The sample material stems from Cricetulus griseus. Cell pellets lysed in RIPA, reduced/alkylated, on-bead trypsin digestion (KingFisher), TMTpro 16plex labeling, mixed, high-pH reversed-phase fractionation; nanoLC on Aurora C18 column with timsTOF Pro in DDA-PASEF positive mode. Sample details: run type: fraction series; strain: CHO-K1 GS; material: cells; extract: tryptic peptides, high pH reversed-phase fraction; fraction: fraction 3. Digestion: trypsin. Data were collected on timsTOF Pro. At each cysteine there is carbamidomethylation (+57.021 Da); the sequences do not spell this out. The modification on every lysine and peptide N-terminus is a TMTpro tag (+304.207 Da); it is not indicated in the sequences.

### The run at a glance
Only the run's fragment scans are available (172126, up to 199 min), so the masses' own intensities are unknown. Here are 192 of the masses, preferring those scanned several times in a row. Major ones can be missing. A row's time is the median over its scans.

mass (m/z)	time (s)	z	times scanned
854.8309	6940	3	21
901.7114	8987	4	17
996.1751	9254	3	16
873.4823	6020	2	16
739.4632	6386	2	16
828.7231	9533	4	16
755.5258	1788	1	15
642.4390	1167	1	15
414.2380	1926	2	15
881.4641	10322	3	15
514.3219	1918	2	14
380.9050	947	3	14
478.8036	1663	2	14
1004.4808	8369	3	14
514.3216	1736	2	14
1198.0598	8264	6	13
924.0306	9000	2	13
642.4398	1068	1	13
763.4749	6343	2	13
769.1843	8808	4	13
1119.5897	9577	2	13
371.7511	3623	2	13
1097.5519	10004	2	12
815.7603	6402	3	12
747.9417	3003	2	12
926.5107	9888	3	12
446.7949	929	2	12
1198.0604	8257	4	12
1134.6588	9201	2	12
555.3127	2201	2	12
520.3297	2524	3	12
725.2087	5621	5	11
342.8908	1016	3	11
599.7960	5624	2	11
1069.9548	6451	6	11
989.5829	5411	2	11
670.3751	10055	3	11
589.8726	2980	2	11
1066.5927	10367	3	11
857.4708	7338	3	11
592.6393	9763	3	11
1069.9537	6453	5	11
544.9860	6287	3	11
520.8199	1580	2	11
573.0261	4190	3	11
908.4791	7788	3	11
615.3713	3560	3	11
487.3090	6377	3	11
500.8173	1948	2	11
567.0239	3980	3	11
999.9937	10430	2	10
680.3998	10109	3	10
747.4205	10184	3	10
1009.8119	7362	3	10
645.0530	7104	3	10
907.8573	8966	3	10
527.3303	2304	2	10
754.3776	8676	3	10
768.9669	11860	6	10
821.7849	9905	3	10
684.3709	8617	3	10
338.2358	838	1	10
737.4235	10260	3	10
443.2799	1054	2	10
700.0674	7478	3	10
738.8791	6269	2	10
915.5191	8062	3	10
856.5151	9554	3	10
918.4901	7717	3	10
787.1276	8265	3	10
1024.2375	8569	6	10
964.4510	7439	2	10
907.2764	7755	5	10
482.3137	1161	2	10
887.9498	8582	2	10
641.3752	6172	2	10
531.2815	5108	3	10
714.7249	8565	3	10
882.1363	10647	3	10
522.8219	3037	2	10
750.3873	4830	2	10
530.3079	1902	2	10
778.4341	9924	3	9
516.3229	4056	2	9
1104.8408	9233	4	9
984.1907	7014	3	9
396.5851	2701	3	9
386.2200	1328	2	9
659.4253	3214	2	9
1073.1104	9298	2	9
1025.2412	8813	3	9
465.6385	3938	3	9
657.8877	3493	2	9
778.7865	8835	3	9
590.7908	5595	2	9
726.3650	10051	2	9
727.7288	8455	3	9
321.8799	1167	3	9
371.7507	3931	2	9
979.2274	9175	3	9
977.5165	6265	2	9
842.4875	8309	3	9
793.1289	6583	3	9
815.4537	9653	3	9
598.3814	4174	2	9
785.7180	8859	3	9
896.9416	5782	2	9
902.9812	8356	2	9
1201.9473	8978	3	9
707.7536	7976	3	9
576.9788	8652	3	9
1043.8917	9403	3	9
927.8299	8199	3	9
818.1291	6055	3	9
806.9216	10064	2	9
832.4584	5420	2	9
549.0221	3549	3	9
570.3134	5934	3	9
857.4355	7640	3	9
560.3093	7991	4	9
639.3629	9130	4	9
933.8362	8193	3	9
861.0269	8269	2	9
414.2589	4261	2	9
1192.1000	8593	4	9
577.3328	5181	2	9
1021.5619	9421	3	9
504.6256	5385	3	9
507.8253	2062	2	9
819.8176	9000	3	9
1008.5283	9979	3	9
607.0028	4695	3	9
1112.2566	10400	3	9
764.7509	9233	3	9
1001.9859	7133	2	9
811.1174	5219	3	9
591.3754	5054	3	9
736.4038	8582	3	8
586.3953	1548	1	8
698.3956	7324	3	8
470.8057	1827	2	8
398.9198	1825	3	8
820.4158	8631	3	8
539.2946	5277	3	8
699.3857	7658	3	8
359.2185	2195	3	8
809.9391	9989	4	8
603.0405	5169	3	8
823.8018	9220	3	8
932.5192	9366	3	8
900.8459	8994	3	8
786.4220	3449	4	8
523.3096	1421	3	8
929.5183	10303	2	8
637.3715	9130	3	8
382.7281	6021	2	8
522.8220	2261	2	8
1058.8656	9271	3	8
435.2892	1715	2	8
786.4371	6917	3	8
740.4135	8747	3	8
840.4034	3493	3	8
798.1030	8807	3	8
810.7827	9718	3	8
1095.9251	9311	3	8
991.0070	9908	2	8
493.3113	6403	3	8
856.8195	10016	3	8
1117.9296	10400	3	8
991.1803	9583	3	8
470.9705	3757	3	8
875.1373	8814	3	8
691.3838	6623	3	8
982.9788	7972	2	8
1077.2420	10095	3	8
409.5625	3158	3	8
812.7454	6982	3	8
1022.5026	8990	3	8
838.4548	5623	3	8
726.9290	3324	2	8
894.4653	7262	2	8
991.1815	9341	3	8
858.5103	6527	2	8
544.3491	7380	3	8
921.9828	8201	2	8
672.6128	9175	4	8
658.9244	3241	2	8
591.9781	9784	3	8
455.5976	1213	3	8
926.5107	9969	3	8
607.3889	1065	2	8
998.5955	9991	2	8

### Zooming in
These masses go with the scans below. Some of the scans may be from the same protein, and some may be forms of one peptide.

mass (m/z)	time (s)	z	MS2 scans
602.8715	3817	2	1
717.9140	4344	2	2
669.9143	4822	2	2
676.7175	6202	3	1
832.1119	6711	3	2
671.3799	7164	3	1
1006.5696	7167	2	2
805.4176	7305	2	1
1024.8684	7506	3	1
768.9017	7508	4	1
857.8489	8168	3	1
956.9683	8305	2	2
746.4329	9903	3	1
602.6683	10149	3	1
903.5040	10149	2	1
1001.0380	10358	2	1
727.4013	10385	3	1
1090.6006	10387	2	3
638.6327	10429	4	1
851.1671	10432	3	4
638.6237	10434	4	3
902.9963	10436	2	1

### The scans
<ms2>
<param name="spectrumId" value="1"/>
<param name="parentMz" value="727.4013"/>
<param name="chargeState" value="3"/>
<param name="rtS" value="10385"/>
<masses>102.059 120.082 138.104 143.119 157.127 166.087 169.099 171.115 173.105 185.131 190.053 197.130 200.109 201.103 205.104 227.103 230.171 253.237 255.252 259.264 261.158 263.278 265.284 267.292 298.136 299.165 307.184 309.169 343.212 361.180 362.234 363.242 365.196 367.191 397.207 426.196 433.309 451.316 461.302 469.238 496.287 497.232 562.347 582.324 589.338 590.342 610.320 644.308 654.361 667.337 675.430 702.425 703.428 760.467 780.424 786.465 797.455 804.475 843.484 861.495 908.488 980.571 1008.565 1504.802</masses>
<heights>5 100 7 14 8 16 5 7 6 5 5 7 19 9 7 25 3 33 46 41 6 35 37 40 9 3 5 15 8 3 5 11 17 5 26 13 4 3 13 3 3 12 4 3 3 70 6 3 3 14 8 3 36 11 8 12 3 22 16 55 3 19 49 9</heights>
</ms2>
ID: GVEITGFPEAQALGLQVF
Confidence: 0.99
From: Trifunctional purine biosynthetic protein adenosine-3 (Gart, G3GT56)
Peak annotations:
y1 166.087
b1 362.234
b2 461.302
b3 590.342
b4 703.428
b5 804.475
b6 861.495
b7 1008.565
b12 1504.802
b5-H2O 786.465
b6-H2O 843.484
a2 433.309
a3 562.347
a4 675.430
a7 980.571
internal-PE 227.103
internal-PEA 298.136
internal-PEAQ 426.196
internal-PEAQA 497.232
internal-PEAQAL 610.320
imm(F) 120.082

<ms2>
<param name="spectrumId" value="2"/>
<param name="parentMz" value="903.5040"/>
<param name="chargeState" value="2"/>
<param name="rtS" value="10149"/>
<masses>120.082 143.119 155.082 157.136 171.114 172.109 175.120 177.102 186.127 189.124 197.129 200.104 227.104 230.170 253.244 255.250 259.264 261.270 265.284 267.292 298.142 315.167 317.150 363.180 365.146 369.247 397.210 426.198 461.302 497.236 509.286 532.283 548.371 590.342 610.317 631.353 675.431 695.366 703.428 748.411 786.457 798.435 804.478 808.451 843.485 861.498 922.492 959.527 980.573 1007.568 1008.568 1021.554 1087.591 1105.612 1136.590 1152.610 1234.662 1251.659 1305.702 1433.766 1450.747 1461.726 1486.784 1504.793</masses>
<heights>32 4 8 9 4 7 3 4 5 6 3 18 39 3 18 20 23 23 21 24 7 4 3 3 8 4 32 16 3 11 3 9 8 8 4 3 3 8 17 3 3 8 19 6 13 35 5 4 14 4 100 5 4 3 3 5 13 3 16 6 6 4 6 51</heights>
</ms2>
Compared with scan 1, the neutral mass is about 374.19 Da lighter. Shared peaks include scan 1's b2, b3, b4, b5, b6, b7 and b12.
ID: GVEITGFPEAQALGL
Confidence: 0.99
From: Trifunctional purine biosynthetic protein adenosine-3 (Gart, G3GT56)
Peak annotations:
y2 189.124
y8 798.435
b2 461.302
b3 590.342
b4 703.428
b5 804.478
b6 861.498
b7 1008.568
b8 1105.612
b9 1234.662
b10 1305.702
b11 1433.766
b12 1504.793
y2-H2O 171.114
b5-H2O 786.457
b6-H2O 843.485
b12-H2O 1486.784
a4 675.431
a7 980.573
internal-AQ-CO 172.109
internal-AQ 200.104
internal-PE 227.104
internal-PEA 298.142
internal-PEAQ 426.198
internal-PEAQA 497.236
internal-PEAQAL 610.317
imm(F) 120.082

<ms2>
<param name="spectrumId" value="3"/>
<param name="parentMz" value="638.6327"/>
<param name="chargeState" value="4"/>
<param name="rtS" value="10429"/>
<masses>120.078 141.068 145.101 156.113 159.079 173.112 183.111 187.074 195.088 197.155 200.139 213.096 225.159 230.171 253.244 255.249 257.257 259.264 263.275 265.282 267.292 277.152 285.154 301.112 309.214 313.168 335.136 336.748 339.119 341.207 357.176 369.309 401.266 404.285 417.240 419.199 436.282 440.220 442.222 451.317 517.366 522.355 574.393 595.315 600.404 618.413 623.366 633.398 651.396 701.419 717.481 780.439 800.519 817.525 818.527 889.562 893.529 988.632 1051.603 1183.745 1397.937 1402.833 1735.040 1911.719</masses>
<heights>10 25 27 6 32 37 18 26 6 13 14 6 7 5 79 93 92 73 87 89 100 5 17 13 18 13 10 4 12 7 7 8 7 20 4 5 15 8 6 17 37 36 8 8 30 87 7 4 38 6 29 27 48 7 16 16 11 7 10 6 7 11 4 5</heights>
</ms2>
ID: VLTVTAVGENLVSALEEAK
Confidence: 0.90
From: Trifunctional purine biosynthetic protein adenosine-3 (Gart, G3GT56)
Peak annotations:
y1 451.317
y2 522.355
y3 651.396
y4 780.439
y5 893.529
y7 1051.603
b1 404.285
b2 517.366
b3 618.413
b4 717.481
b5 818.527
b6 889.562
b7 988.632
y9-H2O^2 623.366
b3-H2O 600.404
b5-H2O 800.519
internal-GEN 301.112
internal-ENL 357.176

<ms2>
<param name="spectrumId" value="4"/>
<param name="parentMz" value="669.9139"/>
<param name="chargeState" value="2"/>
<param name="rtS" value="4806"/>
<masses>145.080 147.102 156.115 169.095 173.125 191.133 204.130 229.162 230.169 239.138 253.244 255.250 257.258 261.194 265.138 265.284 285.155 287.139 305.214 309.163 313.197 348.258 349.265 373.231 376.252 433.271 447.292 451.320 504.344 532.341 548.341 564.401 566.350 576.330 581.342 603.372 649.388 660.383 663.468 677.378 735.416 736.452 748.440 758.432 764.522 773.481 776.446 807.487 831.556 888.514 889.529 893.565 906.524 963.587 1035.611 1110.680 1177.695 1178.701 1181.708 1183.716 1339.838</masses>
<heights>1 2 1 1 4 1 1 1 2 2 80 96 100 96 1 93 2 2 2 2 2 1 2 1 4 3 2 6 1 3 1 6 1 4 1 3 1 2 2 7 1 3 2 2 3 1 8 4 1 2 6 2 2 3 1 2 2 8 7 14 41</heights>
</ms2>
ID: AGVAGLDK
Confidence: 0.90
From: Trifunctional purine biosynthetic protein adenosine-3 (Gart, G3GT56)
Peak annotations:
y1 451.320
y2 566.350
y4 736.452
y5 807.487
y7 963.587
b1 376.252
b2 433.271
b3 532.341
b4 603.372
b6 773.481
b7 888.514
y2-H2O 548.341
y6-NH3 889.529
a1 348.258
a3 504.344
whole tag 305.214

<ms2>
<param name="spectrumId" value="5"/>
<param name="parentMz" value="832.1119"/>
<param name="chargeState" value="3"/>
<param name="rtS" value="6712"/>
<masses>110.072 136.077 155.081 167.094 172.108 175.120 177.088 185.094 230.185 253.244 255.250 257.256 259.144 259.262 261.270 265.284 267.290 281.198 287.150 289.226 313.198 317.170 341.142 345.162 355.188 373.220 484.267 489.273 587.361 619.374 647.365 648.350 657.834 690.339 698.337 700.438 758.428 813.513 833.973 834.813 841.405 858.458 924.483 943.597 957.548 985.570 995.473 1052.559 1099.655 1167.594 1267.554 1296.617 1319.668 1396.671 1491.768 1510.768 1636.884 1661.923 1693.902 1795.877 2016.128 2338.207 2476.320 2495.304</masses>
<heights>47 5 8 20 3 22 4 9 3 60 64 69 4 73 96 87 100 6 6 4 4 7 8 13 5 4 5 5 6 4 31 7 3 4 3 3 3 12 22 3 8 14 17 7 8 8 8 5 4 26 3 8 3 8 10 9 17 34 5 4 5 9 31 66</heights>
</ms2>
ID: SSPAPGGHGDQTLGDLLLTPTR
Confidence: 0.99
From: Trifunctional purine biosynthetic protein adenosine-3 (Gart, G3GT56)
Peak annotations:
y1 175.120
y3 373.220
y5 587.361
y6 700.438
y7 813.513
y9 985.570
y15 1636.884
y16 1693.902
y18^2 924.483
b4 647.365
b7 858.458
b9 1052.559
b10 1167.594
b12 1396.671
b15^2 841.405
y2-NH3 259.144
b12-NH3^2 690.339
b13-H2O 1491.768
a4 619.374
imm(H) 110.072

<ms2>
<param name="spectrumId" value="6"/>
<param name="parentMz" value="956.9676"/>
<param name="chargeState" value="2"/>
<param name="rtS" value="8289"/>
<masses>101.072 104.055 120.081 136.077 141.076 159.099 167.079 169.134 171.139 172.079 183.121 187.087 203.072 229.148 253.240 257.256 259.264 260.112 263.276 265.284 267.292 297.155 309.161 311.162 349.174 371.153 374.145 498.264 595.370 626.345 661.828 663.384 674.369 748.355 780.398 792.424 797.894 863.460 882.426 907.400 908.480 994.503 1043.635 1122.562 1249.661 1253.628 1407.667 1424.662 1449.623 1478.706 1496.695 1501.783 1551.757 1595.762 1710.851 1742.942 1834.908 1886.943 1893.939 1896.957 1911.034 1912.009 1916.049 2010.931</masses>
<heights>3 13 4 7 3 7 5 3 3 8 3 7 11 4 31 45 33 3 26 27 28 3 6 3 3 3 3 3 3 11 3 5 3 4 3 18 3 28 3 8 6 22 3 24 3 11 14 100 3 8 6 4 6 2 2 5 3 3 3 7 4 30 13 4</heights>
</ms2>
ID: NLMEAMQMNGAVVSN
Confidence: 0.60
From: Trifunctional purine biosynthetic protein adenosine-3 (Gart, G3GT56), if the peptide is right
Peak annotations:
b3 663.384
b4 792.424
b5 863.460
b6 994.503
b7 1122.562
b10 1424.662
imm(Q) 101.072
imm(M) 104.055

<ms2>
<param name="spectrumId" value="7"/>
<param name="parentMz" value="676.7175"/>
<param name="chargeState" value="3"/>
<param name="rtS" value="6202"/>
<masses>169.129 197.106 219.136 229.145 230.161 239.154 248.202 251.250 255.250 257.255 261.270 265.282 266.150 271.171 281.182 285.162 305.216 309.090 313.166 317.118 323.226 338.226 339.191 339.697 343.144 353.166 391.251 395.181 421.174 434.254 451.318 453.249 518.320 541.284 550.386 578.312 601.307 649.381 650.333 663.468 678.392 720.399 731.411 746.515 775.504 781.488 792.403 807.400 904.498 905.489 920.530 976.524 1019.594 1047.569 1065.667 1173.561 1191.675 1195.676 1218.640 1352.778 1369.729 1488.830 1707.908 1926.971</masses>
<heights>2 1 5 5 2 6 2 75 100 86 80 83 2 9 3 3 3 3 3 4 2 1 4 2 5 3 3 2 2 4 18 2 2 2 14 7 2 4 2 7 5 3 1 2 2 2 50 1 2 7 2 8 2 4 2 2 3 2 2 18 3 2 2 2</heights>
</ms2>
ID: ESGVDIAAGNM(ox)LVK
Confidence: 0.99
From: Trifunctional purine biosynthetic protein adenosine-3 (Gart, G3GT56)
Peak annotations:
y1 451.318
y2 550.386
y3 663.468
b1 434.254
b3 578.312
b5 792.403
b6 905.489
b7 976.524
b8 1047.569
b10 1218.640
whole tag 305.216

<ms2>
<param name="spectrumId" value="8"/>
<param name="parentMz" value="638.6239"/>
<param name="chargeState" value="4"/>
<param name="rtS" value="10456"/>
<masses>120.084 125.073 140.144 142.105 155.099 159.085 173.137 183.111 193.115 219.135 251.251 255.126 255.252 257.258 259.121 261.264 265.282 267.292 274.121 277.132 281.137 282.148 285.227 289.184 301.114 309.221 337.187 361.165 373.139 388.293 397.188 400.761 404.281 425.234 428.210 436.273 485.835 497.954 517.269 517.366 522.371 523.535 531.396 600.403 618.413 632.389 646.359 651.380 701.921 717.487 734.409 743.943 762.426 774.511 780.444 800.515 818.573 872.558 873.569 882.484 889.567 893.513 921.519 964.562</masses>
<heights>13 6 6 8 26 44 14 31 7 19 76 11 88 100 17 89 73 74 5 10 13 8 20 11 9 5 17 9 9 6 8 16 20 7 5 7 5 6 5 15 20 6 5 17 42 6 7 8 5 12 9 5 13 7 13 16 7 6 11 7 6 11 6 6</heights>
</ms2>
The same precursor as scan 3 and at about the same time. Shared peaks include that scan's b1, b2, b3, b4, b6, y4 and y5.
ID: VLTVTAVGENLVSALEEAK
Confidence: 0.99
From: Trifunctional purine biosynthetic protein adenosine-3 (Gart, G3GT56)
Peak annotations:
y4 780.444
y5 893.513
y6 964.562
y9^2 632.389
b1 404.281
b2 517.366
b3 618.413
b4 717.487
b6 889.567
y4-H2O 762.426
b3-H2O 600.403
b5-H2O 800.515

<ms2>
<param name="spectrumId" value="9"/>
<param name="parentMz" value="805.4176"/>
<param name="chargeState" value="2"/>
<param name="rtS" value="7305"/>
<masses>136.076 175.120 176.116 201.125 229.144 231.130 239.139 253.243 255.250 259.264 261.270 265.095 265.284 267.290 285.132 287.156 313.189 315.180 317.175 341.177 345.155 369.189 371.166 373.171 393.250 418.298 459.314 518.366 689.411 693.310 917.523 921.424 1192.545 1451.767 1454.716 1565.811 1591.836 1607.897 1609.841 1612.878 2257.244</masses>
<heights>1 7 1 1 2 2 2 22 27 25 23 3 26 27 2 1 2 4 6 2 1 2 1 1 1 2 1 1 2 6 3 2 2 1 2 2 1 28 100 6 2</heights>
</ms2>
ID: LGVDLDACTWR
Confidence: 0.90
From: Trifunctional purine biosynthetic protein adenosine-3 (Gart, G3GT56)
Peak annotations:
y1 175.120
y5 693.310
y7 921.424
y10 1192.545
b1 418.298
b4 689.411
b6 917.523
prec 1609.841

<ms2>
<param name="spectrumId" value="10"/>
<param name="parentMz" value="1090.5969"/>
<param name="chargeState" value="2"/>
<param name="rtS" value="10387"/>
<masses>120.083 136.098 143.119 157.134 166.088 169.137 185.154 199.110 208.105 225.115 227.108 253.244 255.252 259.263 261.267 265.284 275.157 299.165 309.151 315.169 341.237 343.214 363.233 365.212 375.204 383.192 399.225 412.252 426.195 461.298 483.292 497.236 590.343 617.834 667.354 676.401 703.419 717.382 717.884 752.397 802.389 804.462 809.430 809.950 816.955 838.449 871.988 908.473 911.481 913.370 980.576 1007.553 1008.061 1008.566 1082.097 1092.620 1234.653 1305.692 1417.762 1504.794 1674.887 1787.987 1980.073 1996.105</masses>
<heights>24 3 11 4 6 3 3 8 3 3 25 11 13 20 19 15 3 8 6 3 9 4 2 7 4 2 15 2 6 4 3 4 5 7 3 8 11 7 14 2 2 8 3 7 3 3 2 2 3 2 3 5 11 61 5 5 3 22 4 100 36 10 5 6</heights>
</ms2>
Same neutral mass as scan 1, at another charge and at about the same time. Recurring here: scan 1's b2, b3, b4, b5, b7, b12 and y1.
ID: GVEITGFPEAQALGLQVF
Confidence: 0.99
From: Trifunctional purine biosynthetic protein adenosine-3 (Gart, G3GT56)
Peak annotations:
y1 166.088
y6 676.401
b2 461.298
b3 590.343
b4 703.419
b5 804.462
b7 1008.566
b9 1234.653
b10 1305.692
b12 1504.794
b14 1674.887
b15 1787.987
prec-NH3^2 1082.097
internal-LGLQ 412.252
internal-PEAQ 426.195
internal-PEAQA 497.236
imm(F) 120.083

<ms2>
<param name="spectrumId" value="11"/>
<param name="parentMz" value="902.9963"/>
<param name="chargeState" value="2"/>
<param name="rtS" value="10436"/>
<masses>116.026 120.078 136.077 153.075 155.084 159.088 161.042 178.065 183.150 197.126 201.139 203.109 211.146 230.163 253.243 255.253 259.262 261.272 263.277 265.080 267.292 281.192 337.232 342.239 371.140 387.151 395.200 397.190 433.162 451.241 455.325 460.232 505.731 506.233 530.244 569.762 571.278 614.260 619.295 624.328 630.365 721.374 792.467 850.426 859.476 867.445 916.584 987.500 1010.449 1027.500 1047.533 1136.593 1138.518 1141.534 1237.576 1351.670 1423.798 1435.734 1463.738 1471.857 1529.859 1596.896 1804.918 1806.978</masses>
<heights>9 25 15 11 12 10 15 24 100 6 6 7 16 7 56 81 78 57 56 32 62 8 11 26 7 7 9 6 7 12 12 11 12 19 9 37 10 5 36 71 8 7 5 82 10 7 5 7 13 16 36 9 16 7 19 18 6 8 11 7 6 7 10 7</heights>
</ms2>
ID: FGDPECQVILPLL
Confidence: 0.99
From: Trifunctional purine biosynthetic protein adenosine-3 (Gart, G3GT56)
Peak annotations:
y3 342.239
y4 455.325
b3 624.328
b4 721.374
b5 850.426
b6 1010.449
b7 1138.518
b8 1237.576
b10 1463.738
internal-PECQV 614.260
imm(F) 120.078

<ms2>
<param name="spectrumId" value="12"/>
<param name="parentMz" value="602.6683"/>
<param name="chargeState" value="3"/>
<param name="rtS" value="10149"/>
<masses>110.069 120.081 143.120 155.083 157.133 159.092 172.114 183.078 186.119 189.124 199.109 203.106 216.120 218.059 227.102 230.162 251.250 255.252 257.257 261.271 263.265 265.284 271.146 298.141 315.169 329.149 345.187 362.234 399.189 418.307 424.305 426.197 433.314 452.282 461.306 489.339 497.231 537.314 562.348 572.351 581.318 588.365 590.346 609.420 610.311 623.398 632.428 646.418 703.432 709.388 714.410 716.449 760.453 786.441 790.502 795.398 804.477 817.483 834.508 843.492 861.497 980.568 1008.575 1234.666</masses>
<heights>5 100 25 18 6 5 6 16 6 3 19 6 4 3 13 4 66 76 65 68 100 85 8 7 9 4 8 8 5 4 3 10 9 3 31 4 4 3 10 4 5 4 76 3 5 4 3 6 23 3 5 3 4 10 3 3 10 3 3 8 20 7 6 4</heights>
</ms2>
The same neutral mass as scan 2, in a different charge state and at about the same time. The peaks in common include that scan's b2, b3, b4, b5, b6, b7, b9 and y2.
ID: GVEITGFPEAQALGL
Confidence: 0.99
From: Trifunctional purine biosynthetic protein adenosine-3 (Gart, G3GT56)
Peak annotations:
y2 189.124
y6 572.351
b1 362.234
b2 461.306
b3 590.346
b4 703.432
b5 804.477
b6 861.497
b7 1008.575
b9 1234.666
b6-H2O 843.492
a2 433.314
a3 562.348
internal-PEA 298.141
internal-EAQ 329.149
internal-PEAQ 426.197
imm(F) 120.081

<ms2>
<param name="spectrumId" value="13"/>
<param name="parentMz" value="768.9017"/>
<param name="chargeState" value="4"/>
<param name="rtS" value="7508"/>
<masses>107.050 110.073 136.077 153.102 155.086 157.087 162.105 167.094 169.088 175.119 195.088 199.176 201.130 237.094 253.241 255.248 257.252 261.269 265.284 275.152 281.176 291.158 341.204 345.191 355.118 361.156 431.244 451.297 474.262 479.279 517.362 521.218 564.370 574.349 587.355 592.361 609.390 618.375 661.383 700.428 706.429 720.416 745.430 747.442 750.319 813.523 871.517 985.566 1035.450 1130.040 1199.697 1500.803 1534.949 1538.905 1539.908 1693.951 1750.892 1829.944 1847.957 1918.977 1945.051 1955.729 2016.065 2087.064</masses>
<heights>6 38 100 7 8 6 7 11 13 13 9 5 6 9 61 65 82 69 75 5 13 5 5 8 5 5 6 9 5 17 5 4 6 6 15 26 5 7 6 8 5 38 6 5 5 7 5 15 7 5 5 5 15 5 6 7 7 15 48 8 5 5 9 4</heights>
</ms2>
Compared with scan 5, the neutral mass is about 578.26 Da heavier. Recurring here: that scan's y1, y5, y6, y7 and y9.
ID: SSLQYSSPAPGGHGDQTLGDLLLTPTR
Confidence: 0.99
From: Trifunctional purine biosynthetic protein adenosine-3 (Gart, G3GT56)
Peak annotations:
y1 175.119
y4 474.262
y5 587.355
y6 700.428
y7 813.523
y9 985.566
y11 1199.697
y17 1750.892
y18 1847.957
y19 1918.977
y20 2016.065
b2 479.279
b3 592.361
b4 720.416
y18-H2O 1829.944
b3-H2O 574.349
a3 564.370
imm(H) 110.073
imm(Y) 136.077

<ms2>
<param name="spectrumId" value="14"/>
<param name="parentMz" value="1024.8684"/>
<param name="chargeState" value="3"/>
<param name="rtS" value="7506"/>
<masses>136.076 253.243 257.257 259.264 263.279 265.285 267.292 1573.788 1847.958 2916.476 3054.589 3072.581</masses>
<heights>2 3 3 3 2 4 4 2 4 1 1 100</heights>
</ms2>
ID: SSLQYSSPAPGGHGDQTLGDLLLTPTR
Confidence: 0.60
From: Trifunctional purine biosynthetic protein adenosine-3 (Gart, G3GT56), if the peptide is right
Peak annotations:
y18 1847.958
b13 1573.788
prec 3072.581
imm(Y) 136.076

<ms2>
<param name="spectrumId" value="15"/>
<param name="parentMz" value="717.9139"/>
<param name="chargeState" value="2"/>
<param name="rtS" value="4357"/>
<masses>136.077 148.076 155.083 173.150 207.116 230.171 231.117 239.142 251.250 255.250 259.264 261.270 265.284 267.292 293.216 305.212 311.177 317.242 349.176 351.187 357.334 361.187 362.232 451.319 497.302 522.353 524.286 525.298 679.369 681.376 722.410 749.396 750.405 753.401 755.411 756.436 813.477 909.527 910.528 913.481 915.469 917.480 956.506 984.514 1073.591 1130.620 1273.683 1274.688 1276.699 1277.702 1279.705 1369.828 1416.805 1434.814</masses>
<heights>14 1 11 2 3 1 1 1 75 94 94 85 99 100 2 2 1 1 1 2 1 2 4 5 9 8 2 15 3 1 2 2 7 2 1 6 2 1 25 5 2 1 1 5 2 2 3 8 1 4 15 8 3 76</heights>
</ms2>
ID: GYPGAYAK
Confidence: 0.90
From: Trifunctional purine biosynthetic protein adenosine-3 (Gart, G3GT56)
Peak annotations:
y1 451.319
y2 522.353
y5 813.477
y6 910.528
y7 1073.591
b1 362.232
b2 525.298
b4 679.369
b5 750.405
b6 913.481
b7 984.514
a2 497.302
a5 722.410
a7 956.506
prec 1434.814
imm(Y) 136.077
whole tag 305.212

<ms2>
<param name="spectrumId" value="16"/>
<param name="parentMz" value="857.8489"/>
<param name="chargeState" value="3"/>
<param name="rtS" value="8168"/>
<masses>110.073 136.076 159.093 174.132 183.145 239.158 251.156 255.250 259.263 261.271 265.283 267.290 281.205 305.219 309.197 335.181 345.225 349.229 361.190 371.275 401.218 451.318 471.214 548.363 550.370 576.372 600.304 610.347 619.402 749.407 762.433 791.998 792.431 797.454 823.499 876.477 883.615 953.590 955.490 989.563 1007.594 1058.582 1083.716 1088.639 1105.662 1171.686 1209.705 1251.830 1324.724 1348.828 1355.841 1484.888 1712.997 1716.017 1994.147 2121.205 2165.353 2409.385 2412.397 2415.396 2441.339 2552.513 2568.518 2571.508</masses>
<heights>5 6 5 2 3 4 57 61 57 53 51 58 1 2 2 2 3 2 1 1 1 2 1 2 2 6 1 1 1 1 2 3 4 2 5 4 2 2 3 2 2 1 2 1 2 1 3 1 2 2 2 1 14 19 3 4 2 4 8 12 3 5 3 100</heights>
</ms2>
ID: TAVGENLVSALEEAKK
Confidence: 0.75
From: Trifunctional purine biosynthetic protein adenosine-3 (Gart, G3GT56), if the peptide is right
Peak annotations:
y1 451.318
y2 883.615
y4 1083.716
y9^2 791.998
b3 576.372
b5 762.433
b6 876.477
b7 989.563
b8 1088.639
b15 2121.205
a3 548.363

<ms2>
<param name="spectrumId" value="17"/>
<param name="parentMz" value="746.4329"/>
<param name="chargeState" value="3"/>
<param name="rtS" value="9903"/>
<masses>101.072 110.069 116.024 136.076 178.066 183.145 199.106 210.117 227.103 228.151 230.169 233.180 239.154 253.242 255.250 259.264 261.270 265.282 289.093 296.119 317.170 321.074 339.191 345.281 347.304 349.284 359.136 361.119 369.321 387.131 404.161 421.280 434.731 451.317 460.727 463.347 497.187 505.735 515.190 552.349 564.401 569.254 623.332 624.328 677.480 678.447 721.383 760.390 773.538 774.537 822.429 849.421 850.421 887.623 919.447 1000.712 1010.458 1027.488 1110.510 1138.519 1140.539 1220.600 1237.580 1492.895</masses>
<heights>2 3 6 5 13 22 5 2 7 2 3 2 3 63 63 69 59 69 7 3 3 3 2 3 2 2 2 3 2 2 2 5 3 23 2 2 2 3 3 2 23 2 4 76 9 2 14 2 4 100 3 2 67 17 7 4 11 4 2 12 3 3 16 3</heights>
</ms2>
Compared with scan 11, the neutral mass is about 432.30 Da heavier. Shared peaks include that scan's b3, b4, b5, b6, b7 and b8. Shifted by that mass: scan 11's y3 to 774.537 (y4 here), y4 to 887.623 (y5 here).
ID: FGDPECQVILPLLK
Confidence: 0.99
From: Trifunctional purine biosynthetic protein adenosine-3 (Gart, G3GT56)
Peak annotations:
y1 451.317
y2 564.401
y3 677.480
y4 774.537
y5 887.623
y6 1000.712
b3 624.328
b4 721.383
b5 850.421
b6 1010.458
b7 1138.519
b8 1237.580
a5 822.429
a7 1110.510
internal-PE-CO 199.106
internal-PE 227.103
internal-CQ 289.093
internal-PEC 387.131
internal-PECQ 515.190
imm(Q) 101.072

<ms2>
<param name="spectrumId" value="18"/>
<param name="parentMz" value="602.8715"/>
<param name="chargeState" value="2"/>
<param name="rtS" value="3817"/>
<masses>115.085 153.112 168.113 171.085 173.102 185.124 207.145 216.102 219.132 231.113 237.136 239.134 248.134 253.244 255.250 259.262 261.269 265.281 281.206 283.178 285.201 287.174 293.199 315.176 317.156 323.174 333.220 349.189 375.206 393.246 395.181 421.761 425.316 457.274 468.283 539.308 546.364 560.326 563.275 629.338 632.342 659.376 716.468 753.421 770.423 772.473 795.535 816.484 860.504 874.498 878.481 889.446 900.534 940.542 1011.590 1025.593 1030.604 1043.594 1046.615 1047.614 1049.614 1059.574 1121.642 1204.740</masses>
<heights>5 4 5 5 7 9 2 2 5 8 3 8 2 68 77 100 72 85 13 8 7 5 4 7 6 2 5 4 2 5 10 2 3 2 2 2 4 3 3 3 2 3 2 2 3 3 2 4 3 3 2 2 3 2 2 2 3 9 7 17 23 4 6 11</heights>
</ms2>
ID: QLVASGAVR
Confidence: 0.60
From: Trifunctional purine biosynthetic protein adenosine-3 (Gart, G3GT56), if the peptide is right
Peak annotations:
y6 560.326
y7 659.376
y8 772.473
b2 546.364
b4 716.468
b6 860.504
b8 1030.604
prec 1204.740

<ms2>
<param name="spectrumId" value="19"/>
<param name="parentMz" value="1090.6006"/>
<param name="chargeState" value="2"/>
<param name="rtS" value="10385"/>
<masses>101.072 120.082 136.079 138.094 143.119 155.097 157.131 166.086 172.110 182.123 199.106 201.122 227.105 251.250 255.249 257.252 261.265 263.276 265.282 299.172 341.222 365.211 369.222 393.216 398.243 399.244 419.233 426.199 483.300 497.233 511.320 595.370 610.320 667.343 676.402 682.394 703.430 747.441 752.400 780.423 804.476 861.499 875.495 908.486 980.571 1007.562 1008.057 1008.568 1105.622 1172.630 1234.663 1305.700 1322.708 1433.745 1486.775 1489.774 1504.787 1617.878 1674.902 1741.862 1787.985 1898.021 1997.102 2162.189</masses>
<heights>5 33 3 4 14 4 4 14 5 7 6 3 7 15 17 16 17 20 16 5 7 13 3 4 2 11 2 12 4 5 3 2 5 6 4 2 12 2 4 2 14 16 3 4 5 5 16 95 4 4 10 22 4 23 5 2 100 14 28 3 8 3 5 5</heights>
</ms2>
Same neutral mass as scan 1, in a different charge state and at about the same time. Shared peaks include that scan's b4, b5, b6, b7, b12 and y1.
ID: GVEITGFPEAQALGLQVF
Confidence: 0.99
From: Trifunctional purine biosynthetic protein adenosine-3 (Gart, G3GT56)
Peak annotations:
y1 166.086
y3 393.216
y6 676.402
y7 747.441
y8 875.495
y11 1172.630
b4 703.430
b5 804.476
b6 861.499
b7 1008.568
b8 1105.622
b9 1234.663
b10 1305.700
b12 1504.787
b13 1617.878
b14 1674.902
b15 1787.985
b12-H2O 1486.775
b16-H2O 1898.021
b17-H2O 1997.102
a7 980.571
internal-GLQ 299.172
internal-PEAQ 426.199
internal-PEAQA 497.233
internal-PEAQAL 610.320
imm(Q) 101.072
imm(F) 120.082

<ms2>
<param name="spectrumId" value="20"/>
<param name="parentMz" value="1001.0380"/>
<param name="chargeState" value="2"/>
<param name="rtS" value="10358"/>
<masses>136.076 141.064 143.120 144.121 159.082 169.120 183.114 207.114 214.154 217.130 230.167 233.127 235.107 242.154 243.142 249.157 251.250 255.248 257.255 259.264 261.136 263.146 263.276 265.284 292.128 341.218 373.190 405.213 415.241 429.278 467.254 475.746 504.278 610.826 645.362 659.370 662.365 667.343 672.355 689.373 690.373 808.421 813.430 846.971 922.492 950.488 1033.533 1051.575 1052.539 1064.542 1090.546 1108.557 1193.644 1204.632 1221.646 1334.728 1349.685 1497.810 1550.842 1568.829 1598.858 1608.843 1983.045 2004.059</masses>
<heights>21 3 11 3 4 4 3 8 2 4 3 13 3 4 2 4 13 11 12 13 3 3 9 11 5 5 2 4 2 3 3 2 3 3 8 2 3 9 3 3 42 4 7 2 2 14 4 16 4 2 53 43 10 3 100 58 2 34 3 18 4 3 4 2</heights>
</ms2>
ID: QEGAPYTGILYAGIML
Confidence: 0.99
From: Trifunctional purine biosynthetic protein adenosine-3 (Gart, G3GT56)
Peak annotations:
y2 263.146
y5 504.278
y6 667.343
y10 1051.575
b4 690.373
b6 950.488
b8 1108.557
b9 1221.646
b10 1334.728
b11 1497.810
b12 1568.829
b4-H2O 672.355
b7-H2O 1033.533
b8-H2O 1090.546
b9-NH3 1204.632
b12-H2O 1550.842
b13-NH3 1608.843
a6 922.492
a9 1193.644
internal-YA-CO 207.114
internal-YA 235.107
internal-YAG 292.128
internal-AGIM 373.190
internal-LYAG 405.213
internal-PYTGIL 645.362
imm(Y) 136.076

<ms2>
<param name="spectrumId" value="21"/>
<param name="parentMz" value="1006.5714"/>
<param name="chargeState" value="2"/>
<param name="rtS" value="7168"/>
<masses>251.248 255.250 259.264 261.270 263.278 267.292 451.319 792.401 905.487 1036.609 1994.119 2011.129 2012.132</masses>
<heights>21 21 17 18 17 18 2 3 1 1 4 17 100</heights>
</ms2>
Relative to scan 7, this peptide measures about 16.00 Da lighter. Shared peaks include scan 7's b5, b6 and y1.
ID: ESGVDIAAGNMLVK
Confidence: 0.90
From: Trifunctional purine biosynthetic protein adenosine-3 (Gart, G3GT56)
Peak annotations:
y1 451.319
y7 1036.609
b5 792.401
b6 905.487
prec 2012.132

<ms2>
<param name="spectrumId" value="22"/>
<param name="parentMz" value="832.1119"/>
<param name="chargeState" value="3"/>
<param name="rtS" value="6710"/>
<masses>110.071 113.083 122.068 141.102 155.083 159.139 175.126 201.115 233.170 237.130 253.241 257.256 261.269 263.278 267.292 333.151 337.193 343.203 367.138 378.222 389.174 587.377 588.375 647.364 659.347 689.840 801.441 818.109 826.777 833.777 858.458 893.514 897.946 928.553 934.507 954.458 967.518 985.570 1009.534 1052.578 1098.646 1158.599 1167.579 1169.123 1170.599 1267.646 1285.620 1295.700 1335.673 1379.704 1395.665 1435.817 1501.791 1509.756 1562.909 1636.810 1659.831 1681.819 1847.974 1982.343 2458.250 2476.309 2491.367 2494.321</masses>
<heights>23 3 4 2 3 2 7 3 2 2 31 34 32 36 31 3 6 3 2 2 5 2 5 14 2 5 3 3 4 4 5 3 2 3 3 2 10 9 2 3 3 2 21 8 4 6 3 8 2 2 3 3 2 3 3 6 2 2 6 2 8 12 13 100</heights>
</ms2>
Same precursor as scan 5 and at about the same time. Recurring here: scan 5's b4, b7, b10 and y9.
ID: SSPAPGGHGDQTLGDLLLTPTR
Confidence: 0.90
From: Trifunctional purine biosynthetic protein adenosine-3 (Gart, G3GT56)
Peak annotations:
y8 928.553
y9 985.570
y10 1098.646
y18 1847.974
b4 647.364
b6 801.441
b7 858.458
b10 1167.579
b13 1509.756
b15 1681.819
b16^2 897.946
b12-H2O^2 689.840
prec 2494.321
imm(H) 110.071

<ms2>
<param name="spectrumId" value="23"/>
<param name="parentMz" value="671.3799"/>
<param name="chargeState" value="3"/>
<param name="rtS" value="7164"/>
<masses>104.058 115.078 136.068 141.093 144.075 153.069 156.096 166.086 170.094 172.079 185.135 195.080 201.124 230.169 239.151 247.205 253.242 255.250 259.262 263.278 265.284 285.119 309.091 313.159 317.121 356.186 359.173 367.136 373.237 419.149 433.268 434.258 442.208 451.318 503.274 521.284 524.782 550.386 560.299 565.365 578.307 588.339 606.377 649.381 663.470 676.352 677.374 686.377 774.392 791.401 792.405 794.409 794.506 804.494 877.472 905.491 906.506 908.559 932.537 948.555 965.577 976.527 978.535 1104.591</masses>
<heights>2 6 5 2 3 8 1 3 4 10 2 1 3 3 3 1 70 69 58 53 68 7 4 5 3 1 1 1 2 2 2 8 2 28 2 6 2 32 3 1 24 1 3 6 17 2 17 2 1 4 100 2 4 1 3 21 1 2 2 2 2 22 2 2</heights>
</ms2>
The same neutral mass as scan 21, at another charge and at about the same time. The peaks in common include scan 21's b5, b6 and y1.
ID: ESGVDIAAGNMLVK
Confidence: 0.99
From: Trifunctional purine biosynthetic protein adenosine-3 (Gart, G3GT56)
Peak annotations:
y1 451.318
y2 550.386
y3 663.470
y4 794.506
y5 908.559
y6 965.577
b1 434.258
b2 521.284
b3 578.307
b4 677.374
b5 792.405
b6 905.491
b7 976.527
b9 1104.591
y6-NH3 948.555
b2-H2O 503.274
b3-H2O 560.299
b5-H2O 774.392
a4 649.381
internal-NML 359.173

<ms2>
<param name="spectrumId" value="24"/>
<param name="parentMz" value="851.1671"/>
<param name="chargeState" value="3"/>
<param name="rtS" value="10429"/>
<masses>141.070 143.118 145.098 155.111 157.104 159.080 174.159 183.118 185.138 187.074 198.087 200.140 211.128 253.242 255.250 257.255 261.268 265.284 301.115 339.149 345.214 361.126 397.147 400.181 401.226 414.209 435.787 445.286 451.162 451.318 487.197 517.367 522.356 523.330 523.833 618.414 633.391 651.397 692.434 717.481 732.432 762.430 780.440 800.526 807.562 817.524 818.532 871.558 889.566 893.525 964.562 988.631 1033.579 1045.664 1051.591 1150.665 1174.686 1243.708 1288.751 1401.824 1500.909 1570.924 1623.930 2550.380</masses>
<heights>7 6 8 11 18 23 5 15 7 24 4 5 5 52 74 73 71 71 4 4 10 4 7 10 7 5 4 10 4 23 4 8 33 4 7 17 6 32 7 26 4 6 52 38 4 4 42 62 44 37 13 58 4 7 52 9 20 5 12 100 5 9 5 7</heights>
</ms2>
Same neutral mass as scan 8, in a different charge state and at about the same time. The peaks in common include scan 8's b2, b3, b4, b6, y4, y5 and y6.
ID: VLTVTAVGENLVSALEEAK
Confidence: 0.99
From: Trifunctional purine biosynthetic protein adenosine-3 (Gart, G3GT56)
Peak annotations:
y1 451.318
y2 522.356
y3 651.397
y4 780.440
y5 893.525
y6 964.562
y7 1051.591
y8 1150.665
b2 517.367
b3 618.414
b4 717.481
b5 818.532
b6 889.566
b7 988.631
b8 1045.664
b9 1174.686
b10 1288.751
b11 1401.824
b12 1500.909
y3-H2O 633.391
y4-H2O 762.430
y7-H2O 1033.579
b5-H2O 800.526
b6-H2O 871.558
internal-GEN 301.115
internal-VGEN 400.181

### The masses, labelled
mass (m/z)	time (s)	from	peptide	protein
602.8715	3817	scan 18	QLVASGAVR (uncertain)	Gart, if the peptide is right
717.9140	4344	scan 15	GYPGAYAK	Gart
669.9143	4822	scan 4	AGVAGLDK	Gart
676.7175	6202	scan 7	ESGVDIAAGNM(ox)LVK	Gart
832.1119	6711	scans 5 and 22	SSPAPGGHGDQTLGDLLLTPTR	Gart
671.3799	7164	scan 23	ESGVDIAAGNMLVK	Gart
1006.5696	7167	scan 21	ESGVDIAAGNMLVK	Gart
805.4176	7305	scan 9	LGVDLDACTWR	Gart
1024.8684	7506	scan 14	SSLQYSSPAPGGHGDQTLGDLLLTPTR (uncertain)	Gart, if the peptide is right
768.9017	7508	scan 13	SSLQYSSPAPGGHGDQTLGDLLLTPTR	Gart
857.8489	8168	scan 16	TAVGENLVSALEEAKK (uncertain)	Gart, if the peptide is right
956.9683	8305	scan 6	NLMEAMQMNGAVVSN (uncertain)	Gart, if the peptide is right
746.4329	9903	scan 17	FGDPECQVILPLLK	Gart
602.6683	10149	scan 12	GVEITGFPEAQALGL	Gart
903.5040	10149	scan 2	GVEITGFPEAQALGL	Gart
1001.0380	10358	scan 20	QEGAPYTGILYAGIML	Gart
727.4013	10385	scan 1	GVEITGFPEAQALGLQVF	Gart
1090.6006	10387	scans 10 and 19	GVEITGFPEAQALGLQVF	Gart
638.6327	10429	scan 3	VLTVTAVGENLVSALEEAK	Gart
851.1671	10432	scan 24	VLTVTAVGENLVSALEEAK	Gart
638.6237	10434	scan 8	VLTVTAVGENLVSALEEAK	Gart
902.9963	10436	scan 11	FGDPECQVILPLL	Gart

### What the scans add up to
- Scans 1, 2, 3, 4, 5, 7, 8, 9, 10, 11, 12, 13, 15, 17, 19, 20, 21, 22, 23 and 24: 12 peptides of Trifunctional purine biosynthetic protein adenosine-3 (Gart, G3GT56). These scans cover residues 264-279, 293-306, 343-368, 386-404, 439-452, 634-660, 698-708 and 845-852 of its 1010 residues. Scans 6, 14, 16 and 18 may belong here too.